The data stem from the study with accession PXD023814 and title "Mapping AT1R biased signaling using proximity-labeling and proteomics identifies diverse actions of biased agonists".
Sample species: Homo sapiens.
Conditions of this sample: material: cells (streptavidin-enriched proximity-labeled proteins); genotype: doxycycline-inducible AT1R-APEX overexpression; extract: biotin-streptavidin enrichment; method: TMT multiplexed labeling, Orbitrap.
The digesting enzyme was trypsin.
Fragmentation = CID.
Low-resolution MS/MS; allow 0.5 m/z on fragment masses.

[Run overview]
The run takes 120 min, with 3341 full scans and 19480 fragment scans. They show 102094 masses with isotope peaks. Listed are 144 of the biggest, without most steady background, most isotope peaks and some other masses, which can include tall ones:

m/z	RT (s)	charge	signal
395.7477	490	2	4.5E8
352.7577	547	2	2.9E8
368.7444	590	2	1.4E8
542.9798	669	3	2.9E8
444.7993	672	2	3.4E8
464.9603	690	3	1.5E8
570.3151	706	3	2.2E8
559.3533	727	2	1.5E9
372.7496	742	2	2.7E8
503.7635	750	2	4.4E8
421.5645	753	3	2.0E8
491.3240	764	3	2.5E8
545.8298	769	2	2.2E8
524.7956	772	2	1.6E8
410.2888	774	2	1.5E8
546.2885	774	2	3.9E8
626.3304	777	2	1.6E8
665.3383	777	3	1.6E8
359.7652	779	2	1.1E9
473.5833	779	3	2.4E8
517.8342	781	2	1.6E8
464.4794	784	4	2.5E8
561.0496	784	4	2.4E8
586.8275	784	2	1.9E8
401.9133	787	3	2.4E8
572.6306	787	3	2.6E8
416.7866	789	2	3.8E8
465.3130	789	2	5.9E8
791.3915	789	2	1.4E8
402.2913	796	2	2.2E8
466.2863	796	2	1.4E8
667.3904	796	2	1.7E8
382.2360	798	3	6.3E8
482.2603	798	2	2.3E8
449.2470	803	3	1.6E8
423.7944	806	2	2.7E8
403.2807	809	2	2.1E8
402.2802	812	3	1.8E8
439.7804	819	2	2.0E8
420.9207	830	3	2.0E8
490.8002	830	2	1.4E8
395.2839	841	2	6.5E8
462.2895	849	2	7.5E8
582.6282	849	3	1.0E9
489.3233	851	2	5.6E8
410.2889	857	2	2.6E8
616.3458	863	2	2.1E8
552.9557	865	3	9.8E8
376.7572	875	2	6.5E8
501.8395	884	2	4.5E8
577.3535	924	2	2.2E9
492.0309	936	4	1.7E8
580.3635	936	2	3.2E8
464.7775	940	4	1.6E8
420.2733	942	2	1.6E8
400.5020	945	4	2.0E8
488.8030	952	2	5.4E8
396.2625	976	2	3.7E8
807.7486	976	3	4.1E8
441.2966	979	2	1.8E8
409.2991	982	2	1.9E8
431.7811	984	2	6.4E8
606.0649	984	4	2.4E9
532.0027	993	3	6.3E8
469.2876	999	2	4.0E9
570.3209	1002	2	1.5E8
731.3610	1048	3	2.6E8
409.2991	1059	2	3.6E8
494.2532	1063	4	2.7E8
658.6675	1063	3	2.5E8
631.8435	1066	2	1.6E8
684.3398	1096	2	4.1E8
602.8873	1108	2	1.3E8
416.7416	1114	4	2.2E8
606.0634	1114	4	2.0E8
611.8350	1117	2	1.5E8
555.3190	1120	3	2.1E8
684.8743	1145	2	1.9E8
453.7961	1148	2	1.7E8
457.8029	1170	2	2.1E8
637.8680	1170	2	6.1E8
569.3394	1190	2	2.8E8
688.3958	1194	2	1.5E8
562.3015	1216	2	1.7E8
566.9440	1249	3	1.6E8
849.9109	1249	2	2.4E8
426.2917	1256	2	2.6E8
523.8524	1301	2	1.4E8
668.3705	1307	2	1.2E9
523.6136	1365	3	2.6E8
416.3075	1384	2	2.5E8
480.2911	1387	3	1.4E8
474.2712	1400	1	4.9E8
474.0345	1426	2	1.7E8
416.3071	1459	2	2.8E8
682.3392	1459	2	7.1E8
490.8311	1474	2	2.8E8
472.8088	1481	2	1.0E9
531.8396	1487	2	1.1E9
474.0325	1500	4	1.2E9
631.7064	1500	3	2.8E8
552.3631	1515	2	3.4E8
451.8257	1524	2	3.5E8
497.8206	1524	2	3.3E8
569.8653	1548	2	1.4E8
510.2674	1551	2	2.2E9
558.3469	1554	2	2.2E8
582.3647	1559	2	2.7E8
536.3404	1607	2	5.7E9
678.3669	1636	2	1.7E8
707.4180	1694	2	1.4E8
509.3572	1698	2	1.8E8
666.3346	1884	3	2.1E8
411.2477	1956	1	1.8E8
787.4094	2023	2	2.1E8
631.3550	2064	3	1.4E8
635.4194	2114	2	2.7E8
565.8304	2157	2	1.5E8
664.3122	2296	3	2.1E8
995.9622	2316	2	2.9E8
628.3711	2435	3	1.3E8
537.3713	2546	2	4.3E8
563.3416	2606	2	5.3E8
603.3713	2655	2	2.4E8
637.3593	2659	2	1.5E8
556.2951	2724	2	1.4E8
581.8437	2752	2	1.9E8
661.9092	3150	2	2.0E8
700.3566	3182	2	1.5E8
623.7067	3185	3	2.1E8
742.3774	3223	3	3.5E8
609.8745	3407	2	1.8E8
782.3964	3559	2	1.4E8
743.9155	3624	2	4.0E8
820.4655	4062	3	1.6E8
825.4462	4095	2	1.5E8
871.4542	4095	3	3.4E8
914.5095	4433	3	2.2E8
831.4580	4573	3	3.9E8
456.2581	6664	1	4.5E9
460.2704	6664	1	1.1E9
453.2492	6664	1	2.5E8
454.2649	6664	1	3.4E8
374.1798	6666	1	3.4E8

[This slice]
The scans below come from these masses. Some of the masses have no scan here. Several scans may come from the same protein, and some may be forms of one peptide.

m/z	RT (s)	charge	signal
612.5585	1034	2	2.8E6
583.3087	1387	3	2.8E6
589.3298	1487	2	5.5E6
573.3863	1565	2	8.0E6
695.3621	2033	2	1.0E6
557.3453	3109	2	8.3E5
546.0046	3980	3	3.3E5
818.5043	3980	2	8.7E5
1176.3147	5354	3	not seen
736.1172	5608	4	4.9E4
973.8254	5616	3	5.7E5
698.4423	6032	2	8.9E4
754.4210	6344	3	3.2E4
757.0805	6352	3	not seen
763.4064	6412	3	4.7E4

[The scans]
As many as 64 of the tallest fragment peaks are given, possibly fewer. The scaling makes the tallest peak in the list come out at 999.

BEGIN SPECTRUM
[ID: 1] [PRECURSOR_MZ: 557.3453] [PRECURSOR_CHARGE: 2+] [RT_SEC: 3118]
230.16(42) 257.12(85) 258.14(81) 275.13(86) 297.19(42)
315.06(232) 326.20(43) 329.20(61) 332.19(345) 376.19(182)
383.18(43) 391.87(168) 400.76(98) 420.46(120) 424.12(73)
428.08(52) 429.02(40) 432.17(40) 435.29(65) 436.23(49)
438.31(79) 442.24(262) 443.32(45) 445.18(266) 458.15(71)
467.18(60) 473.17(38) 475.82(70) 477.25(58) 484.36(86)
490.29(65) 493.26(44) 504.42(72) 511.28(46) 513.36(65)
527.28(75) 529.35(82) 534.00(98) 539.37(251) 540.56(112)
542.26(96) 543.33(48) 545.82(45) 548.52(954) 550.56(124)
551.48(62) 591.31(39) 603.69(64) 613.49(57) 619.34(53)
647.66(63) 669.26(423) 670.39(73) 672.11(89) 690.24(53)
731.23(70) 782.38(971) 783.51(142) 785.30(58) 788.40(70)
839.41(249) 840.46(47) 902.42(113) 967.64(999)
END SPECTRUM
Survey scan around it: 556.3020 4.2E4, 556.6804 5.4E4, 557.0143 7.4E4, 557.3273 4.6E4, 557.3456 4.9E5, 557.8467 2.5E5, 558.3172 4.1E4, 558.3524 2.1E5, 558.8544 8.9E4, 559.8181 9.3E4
Peak identities:
mz,ion
257.12,y2-H2O
275.13,y2
315.06,y3-NH3
329.20,b1
332.19,y3
424.12,b2-H2O
428.08,y4-NH3
442.24,b2
443.32,b2 13C
445.18,y4
527.28,a3
542.26,y5-NH3
548.52,precursor-H2O^2
669.26,b4
670.39,b4 13C
672.11,y6
782.38,b5
783.51,b5 13C
785.30,y7
839.41,b6
840.46,b6 13C
967.64,b7
Assignment: (tmt)-VLLNIGQQ (confidence 99%)
From: High affinity cationic amino acid transporter 1 (SLC7A1, P30825)

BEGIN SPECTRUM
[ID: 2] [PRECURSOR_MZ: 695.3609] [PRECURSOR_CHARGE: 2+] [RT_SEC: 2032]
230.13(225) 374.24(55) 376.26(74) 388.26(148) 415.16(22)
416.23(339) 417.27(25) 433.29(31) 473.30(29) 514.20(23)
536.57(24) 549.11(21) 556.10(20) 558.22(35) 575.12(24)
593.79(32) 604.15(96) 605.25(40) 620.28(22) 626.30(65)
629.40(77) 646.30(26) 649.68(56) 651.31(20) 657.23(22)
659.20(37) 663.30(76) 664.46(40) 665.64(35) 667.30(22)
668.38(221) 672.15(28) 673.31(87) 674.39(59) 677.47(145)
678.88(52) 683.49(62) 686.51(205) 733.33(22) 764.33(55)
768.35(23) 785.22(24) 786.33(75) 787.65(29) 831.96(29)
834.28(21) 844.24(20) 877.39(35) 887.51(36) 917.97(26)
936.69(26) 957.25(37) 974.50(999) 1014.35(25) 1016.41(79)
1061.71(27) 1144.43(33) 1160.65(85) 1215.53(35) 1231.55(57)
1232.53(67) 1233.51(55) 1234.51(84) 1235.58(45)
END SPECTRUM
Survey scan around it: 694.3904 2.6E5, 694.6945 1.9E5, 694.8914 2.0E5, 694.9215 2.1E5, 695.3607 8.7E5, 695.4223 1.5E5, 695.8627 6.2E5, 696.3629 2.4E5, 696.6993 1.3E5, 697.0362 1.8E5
Peak identities:
mz,ion
374.24,y3
388.26,a1
416.23,b1
417.27,b1 13C
604.15,y5
605.25,y5 13C
626.30,b3
686.51,precursor-H2O^2
764.33,y6
768.35,b4-H2O
786.33,b4
877.39,y7
887.51,b5
974.50,y8
1016.41,b6
1144.43,b7
1215.53,b8
Assignment: (tmt)-WPIC(cam)TEQAR (confidence 99%)
From: Isoform 2 of Inactive rhomboid protein 2 (RHBDF2, Q6PJF5-2) (or a close relative)

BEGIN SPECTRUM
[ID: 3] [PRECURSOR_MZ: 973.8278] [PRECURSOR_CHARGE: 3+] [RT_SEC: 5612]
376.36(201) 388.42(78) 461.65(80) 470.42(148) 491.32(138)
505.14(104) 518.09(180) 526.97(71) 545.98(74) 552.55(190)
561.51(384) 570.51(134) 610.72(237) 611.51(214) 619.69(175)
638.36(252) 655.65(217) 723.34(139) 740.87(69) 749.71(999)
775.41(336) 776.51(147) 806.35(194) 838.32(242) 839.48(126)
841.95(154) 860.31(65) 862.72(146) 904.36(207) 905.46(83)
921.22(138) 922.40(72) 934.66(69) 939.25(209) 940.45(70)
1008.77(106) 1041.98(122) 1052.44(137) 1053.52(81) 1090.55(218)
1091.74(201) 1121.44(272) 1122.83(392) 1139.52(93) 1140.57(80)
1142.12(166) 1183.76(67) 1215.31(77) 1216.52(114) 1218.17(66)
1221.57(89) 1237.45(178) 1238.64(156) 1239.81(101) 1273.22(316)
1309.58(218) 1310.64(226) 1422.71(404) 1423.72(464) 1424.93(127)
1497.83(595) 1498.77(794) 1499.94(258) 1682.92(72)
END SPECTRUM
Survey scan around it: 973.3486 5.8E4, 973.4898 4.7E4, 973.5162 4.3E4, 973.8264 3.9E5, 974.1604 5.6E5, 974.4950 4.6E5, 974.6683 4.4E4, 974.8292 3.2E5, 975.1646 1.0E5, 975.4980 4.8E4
Peak identities:
mz,ion
376.36,y1
388.42,y4^2
470.42,b6^2
491.32,y2
526.97,b7^2
545.98,y6^2
561.51,y11^3
638.36,y3
723.34,b4
749.71,y9^2
775.41,y4
776.51,y4 13C
806.35,y10^2
838.32,b5
839.48,b5 13C
904.36,y5
905.46,y5 13C
934.66,y13^2
1008.77,b15^2
1041.98,y15^2
1052.44,b7
1053.52,b7 13C
1090.55,y6
1121.44,b8-H2O
1139.52,b8
1140.57,b8 13C
1215.31,b18^2
1221.57,b9-NH3
1309.58,b10
1422.71,b11
1497.83,y9
1682.92,b13
Assignment: (tmt)-YSNEDTLSVALPYFWEHFDK(tmt) (confidence 99%)
From: Elongation factor 1-gamma (EEF1G, P26641)

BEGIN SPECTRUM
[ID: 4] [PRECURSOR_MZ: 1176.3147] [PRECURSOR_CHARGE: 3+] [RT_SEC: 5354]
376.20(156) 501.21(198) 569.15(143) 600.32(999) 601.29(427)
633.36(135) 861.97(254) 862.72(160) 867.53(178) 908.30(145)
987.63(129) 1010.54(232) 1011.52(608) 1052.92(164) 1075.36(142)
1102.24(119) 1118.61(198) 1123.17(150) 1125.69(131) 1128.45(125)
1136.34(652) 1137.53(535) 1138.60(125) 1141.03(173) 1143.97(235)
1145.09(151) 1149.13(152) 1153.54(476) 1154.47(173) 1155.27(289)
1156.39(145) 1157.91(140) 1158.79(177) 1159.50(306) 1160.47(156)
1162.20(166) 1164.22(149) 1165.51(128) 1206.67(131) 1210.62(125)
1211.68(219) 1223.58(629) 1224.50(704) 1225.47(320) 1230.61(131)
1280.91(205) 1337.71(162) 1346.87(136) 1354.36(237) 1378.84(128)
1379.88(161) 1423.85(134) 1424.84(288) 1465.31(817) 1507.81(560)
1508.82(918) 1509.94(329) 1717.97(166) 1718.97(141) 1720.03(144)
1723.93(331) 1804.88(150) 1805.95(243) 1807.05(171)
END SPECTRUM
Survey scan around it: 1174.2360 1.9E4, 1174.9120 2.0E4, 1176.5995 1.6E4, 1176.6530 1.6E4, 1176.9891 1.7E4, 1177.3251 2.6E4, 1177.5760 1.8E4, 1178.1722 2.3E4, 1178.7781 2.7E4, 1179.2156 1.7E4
Peak identities:
mz,ion
376.20,y1
501.21,b3
600.32,b4
601.29,b4 13C
861.97,y14^2
867.53,b7
1010.54,y17^2
1052.92,b21^2
1075.36,y18^2
1118.61,y8-H2O
1125.69,a11
1136.34,y8
1137.53,y8 13C
1153.54,b11
1154.47,b11 13C
1159.50,y20^2
1206.67,y9-NH3
1210.62,b12
1223.58,y9
1423.85,y11
1507.81,b15
1717.97,b17
1718.97,b17 13C
1804.88,b18
Assignment: (tmt)-SLAVPGLTGGAGPAEPLSPAMSISPQATYLSK(tmt) (confidence 90%)
From: NHS-like protein 3 (NHSL3, Q9P206)

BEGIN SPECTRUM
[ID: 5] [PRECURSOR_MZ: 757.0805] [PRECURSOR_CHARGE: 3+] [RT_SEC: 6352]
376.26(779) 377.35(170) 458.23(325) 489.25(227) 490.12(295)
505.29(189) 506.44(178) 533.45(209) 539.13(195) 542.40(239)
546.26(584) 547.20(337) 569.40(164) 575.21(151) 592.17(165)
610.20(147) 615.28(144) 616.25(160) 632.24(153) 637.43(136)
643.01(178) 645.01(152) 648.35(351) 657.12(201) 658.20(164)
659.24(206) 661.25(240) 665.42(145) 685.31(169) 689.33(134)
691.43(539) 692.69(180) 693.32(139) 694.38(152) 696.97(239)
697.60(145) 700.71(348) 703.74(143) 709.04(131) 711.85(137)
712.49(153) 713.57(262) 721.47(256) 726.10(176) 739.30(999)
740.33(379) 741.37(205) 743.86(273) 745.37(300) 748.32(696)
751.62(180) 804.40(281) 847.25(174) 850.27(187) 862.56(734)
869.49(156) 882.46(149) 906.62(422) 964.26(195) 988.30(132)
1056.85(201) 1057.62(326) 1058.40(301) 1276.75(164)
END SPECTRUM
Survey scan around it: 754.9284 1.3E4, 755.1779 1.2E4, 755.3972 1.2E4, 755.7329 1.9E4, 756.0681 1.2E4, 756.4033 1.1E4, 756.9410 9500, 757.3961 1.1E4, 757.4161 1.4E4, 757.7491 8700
Peak identities: -
Assignment: unknown

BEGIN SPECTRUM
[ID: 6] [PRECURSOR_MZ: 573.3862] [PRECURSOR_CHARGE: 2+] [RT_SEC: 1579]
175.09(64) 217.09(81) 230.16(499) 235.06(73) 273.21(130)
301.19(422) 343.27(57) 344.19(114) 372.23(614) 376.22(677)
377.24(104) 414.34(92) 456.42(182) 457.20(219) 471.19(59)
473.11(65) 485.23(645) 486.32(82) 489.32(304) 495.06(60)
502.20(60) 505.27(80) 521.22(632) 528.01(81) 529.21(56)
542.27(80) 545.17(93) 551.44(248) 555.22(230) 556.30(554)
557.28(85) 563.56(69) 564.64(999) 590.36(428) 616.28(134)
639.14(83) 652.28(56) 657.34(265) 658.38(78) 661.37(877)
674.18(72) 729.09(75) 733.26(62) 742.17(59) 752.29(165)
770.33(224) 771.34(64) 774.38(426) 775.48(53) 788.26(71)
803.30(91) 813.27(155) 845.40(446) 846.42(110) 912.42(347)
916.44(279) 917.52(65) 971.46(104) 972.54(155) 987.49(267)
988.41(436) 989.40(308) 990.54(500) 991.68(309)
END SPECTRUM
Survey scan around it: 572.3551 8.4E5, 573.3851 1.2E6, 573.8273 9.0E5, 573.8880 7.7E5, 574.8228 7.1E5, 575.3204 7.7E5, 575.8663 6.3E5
Peak identities:
mz,ion
273.21,a1
301.19,b1
344.19,a2
372.23,b2
376.22,y1
377.24,y1 13C
414.34,y6-H2O^2
457.20,a3
471.19,y2-H2O
485.23,b3
486.32,b3 13C
489.32,y2
556.30,b4
557.28,b4 13C
564.64,precursor-H2O^2
590.36,y3
657.34,b5
658.38,b5 13C
661.37,y4
770.33,b6
771.34,b6 13C
774.38,y5
775.48,y5 13C
845.40,y6
846.42,y6 13C
Assignment: (tmt)-AAIATIK(tmt) (confidence 99%)
From: Tubulin alpha-1B chain (TUBA1B, P68363) (or a close relative)

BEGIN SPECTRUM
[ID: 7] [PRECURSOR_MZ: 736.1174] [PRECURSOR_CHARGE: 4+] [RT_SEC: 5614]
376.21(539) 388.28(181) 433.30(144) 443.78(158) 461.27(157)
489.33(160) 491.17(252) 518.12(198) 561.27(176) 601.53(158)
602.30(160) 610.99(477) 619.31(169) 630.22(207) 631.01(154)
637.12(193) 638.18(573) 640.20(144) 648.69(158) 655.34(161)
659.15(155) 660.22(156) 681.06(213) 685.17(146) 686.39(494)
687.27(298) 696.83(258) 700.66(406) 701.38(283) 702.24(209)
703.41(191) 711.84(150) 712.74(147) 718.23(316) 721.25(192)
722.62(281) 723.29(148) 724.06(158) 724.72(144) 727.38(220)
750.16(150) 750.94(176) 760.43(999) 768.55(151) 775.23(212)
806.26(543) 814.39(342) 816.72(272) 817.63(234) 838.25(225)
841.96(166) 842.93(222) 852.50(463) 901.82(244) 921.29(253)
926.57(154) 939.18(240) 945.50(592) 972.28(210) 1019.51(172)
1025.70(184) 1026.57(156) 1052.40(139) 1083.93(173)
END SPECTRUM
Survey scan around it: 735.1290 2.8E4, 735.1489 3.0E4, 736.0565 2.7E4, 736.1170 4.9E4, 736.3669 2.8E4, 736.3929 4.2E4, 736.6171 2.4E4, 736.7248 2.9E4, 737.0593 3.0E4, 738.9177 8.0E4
Against scan 3, this peptide measures about 21.98 Da heavier. Shared peaks include scan 3's b4, b5, y1, y2, y3, y4 and y4^2. Shifted by that mass, divided by the ion's charge: scan 3's y13^2 to 945.50.
Peak identities:
mz,ion
376.21,y1
388.28,y4^2
491.17,y2
638.18,y3
655.34,b10^2
711.84,b11^2 or y8^2
723.29,b4
760.43,b12^2
775.23,y4
816.72,y10^2
838.25,b5
841.96,b13^2
852.50,y11^2
901.82,y12^2
921.29,b6-H2O
945.50,y13^2
1052.40,b7 or y15^2
1083.93,b16^2
Assignment: (tmt)-YSNEDTLSVALPYFWEHFDK(tmt) with a sodium ion in place of a proton (+21.982 Da); the site is not settled (confidence 90%)
From: Elongation factor 1-gamma (EEF1G, P26641)

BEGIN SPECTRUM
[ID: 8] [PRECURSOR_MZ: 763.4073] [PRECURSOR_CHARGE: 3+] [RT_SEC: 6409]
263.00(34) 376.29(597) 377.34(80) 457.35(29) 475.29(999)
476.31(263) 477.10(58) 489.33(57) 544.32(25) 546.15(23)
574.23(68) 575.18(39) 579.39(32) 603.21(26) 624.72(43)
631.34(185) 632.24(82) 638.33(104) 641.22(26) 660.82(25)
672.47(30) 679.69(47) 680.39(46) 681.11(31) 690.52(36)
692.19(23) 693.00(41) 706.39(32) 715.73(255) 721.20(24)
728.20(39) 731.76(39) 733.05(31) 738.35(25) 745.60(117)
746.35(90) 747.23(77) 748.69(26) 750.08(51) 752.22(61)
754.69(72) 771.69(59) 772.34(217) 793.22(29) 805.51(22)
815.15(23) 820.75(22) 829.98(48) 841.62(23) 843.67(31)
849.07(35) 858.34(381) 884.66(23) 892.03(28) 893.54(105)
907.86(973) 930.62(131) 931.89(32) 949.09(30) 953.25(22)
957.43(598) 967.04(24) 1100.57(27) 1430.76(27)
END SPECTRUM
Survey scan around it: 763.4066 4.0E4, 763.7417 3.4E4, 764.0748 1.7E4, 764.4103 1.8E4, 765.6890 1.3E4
Peak identities:
mz,ion
376.29,y1
377.34,y1 13C
475.29,y2
476.31,y2 13C
574.23,y3
579.39,b2
631.34,y4
632.24,y4 13C
692.19,b3
715.73,b9^2
746.35,y5
772.34,b10^2
858.34,b12^2
907.86,b13^2
930.62,y7
957.43,b14^2
1100.57,b6
Assignment: (tmt)-YWLTC(cam)FEEALDGVVK(tmt) (confidence 99%)
From: 4'-phosphopantetheine phosphatase (PANK4, Q9NVE7)

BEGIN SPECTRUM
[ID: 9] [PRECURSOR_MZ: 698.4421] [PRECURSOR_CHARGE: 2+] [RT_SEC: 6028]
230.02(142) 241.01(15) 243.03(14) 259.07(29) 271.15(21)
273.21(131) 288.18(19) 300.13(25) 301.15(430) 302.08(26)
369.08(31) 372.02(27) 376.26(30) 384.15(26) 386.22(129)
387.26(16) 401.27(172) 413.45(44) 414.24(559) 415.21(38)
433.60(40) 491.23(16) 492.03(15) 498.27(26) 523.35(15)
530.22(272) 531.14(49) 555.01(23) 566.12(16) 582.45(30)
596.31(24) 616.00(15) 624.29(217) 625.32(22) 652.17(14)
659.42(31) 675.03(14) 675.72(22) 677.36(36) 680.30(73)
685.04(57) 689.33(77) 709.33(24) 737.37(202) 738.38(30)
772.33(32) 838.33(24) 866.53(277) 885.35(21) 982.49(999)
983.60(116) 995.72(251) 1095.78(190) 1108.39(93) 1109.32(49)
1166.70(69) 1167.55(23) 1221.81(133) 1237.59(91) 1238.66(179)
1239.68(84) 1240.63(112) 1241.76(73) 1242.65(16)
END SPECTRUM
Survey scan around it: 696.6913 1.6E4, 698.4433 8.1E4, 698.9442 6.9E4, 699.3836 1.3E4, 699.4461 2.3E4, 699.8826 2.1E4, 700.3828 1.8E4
Peak identities:
mz,ion
271.15,y2-NH3
273.21,a1
288.18,y2
301.15,b1
384.15,y3-NH3
386.22,a2
401.27,y3
414.24,b2
415.21,b2 13C
530.22,y4
531.14,y4 13C
596.31,a4
624.29,b4
625.32,b4 13C
659.42,y5
737.37,b5
738.38,b5 13C
772.33,y6
866.53,b6
885.35,y7
982.49,y8
983.60,y8 13C
995.72,b7
1095.78,y9
1108.39,b8
1109.32,b8 13C
1221.81,b9
Assignment: (tmt)-ALPILEELLR (confidence 99%)
From: Protein O-mannosyl-transferase TMTC3 (TMTC3, Q6ZXV5)

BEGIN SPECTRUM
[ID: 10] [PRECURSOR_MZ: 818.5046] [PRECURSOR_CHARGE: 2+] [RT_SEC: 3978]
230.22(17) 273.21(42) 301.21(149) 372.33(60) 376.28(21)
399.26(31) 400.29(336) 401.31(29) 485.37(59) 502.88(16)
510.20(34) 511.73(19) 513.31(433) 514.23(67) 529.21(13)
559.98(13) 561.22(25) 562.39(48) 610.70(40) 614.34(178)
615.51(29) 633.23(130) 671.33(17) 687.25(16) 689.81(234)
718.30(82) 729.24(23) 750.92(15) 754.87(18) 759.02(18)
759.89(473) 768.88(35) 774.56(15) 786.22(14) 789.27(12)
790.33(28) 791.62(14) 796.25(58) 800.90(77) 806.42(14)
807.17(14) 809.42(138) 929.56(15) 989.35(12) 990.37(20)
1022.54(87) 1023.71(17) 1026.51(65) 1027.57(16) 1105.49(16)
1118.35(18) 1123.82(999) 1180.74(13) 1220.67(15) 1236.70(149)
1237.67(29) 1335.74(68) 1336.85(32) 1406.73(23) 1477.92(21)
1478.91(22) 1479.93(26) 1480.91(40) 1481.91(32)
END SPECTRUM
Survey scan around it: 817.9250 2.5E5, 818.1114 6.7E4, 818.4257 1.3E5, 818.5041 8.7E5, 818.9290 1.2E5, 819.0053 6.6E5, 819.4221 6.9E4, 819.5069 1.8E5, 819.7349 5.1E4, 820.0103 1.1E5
Peak identities:
mz,ion
273.21,a1
301.21,b1
372.33,a2
399.26,y4-NH3
400.29,b2
401.31,b2 13C
485.37,a3
513.31,b3
514.23,b3 13C
562.39,y11^2
614.34,y6
615.51,y6 13C
729.24,y7
790.33,b6-H2O
809.42,precursor-H2O^2
1022.54,b8
1023.71,b8 13C
1026.51,y10
1027.57,y10 13C
1123.82,y11
1220.67,b10
1236.70,y12
1237.67,y12 13C
1335.74,y13
1336.85,y13 13C
Assignment: (tmt)-AVLPPTVDVVALGR (confidence 99%)
From: NHS-like protein 3 (NHSL3, Q9P206)

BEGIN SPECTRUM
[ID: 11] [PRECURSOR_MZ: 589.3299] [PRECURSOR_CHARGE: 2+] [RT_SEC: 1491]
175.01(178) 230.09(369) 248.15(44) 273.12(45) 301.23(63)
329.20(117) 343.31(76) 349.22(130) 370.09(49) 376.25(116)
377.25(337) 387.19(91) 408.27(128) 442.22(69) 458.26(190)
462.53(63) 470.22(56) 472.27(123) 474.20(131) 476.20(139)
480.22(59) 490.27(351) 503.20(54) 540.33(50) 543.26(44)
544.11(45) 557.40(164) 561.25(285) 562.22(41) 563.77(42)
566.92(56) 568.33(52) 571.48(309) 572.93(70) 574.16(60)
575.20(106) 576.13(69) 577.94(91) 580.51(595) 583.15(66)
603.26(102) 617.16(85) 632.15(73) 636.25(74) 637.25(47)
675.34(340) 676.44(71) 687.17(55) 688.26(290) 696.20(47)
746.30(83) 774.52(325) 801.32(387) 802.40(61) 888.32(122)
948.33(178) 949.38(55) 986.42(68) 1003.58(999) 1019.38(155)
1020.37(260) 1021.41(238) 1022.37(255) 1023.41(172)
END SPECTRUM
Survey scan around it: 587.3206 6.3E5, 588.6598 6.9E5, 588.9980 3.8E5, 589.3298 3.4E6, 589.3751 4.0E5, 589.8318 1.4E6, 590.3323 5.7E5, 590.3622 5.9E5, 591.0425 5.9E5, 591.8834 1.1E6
Peak identities:
mz,ion
175.01,y1
273.12,y2-NH3
349.22,a1
377.25,b1
387.19,y3-NH3
472.27,b2-H2O
490.27,b2
503.20,y4
543.26,b3-H2O
561.25,b3
562.22,b3 13C
580.51,precursor-H2O^2
617.16,y5
675.34,b4
676.44,b4 13C
688.26,y6
774.52,b5
801.32,y7
802.40,y7 13C
888.32,b6
986.42,b7-NH3
1003.58,b7
Assignment: (tmt)-FLANVNDR (confidence 99%)
From: High affinity cationic amino acid transporter 1 (SLC7A1, P30825)

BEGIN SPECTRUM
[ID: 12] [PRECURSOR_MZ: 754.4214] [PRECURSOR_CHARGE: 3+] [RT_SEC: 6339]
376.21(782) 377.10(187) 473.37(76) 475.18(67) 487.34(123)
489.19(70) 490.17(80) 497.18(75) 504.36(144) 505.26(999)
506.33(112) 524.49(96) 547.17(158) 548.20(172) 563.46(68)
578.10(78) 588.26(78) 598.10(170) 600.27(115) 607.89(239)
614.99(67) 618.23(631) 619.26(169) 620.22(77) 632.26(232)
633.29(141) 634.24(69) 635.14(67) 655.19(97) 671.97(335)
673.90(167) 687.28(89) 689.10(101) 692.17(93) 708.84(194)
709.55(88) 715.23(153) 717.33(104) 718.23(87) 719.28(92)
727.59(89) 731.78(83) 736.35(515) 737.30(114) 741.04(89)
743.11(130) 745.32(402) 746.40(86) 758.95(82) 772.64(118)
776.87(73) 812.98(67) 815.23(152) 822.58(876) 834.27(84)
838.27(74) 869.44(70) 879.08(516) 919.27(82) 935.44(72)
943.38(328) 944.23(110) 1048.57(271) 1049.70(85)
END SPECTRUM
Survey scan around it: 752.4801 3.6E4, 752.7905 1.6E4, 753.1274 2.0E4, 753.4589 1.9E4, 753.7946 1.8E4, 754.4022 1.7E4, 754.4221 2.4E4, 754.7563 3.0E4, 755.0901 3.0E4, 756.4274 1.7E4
Peak identities:
mz,ion
376.21,y1
377.10,y1 13C
487.34,y2-H2O
505.26,y2
506.33,y2 13C
588.26,b3
600.27,y3-H2O
618.23,y3
619.26,y3 13C
671.97,b9^2
687.28,b4
717.33,y4
822.58,b12^2
834.27,b5
879.08,b13^2
935.44,b6
943.38,b14^2
1048.57,b7
1049.70,b7 13C
Assignment: (tmt)-QTEVFTLFFSDVLEK(tmt) (confidence 99%)
From: Rho GTPase-activating protein 5 (ARHGAP5, Q13017)

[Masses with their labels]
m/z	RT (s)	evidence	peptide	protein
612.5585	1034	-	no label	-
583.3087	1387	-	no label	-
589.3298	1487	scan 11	(tmt)-FLANVNDR	SLC7A1
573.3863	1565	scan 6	(tmt)-AAIATIK(tmt)	TUBA1B (or a close relative)
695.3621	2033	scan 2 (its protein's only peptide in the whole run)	(tmt)-WPIC(cam)TEQAR	RHBDF2 (or a close relative) (rests on one peptide)
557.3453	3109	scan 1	(tmt)-VLLNIGQQ	SLC7A1
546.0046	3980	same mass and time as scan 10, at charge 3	(tmt)-AVLPPTVDVVALGR	NHSL3
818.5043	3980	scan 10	(tmt)-AVLPPTVDVVALGR	NHSL3
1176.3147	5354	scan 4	(tmt)-SLAVPGLTGGAGPAEPLSPAMSISPQATYLSK(tmt)	NHSL3
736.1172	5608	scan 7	(tmt)-YSNEDTLSVALPYFWEHFDK(tmt) with a sodium ion in place of a proton (+21.982 Da) (unlocalised)	EEF1G
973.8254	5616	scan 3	(tmt)-YSNEDTLSVALPYFWEHFDK(tmt)	EEF1G
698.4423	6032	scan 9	(tmt)-ALPILEELLR	TMTC3
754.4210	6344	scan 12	(tmt)-QTEVFTLFFSDVLEK(tmt)	ARHGAP5
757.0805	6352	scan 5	no label	-
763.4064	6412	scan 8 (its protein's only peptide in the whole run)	(tmt)-YWLTC(cam)FEEALDGVVK(tmt)	PANK4 (rests on one peptide)

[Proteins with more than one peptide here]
- Scans 1 and 11: 2 peptides of High affinity cationic amino acid transporter 1 (SLC7A1, P30825). These scans cover residues 5-12 and 374-381 of its 629 residues.
- Scans 4 and 10: 2 peptides of NHS-like protein 3 (NHSL3, Q9P206). These scans cover residues 263-294 and 299-312 of its 1035 residues.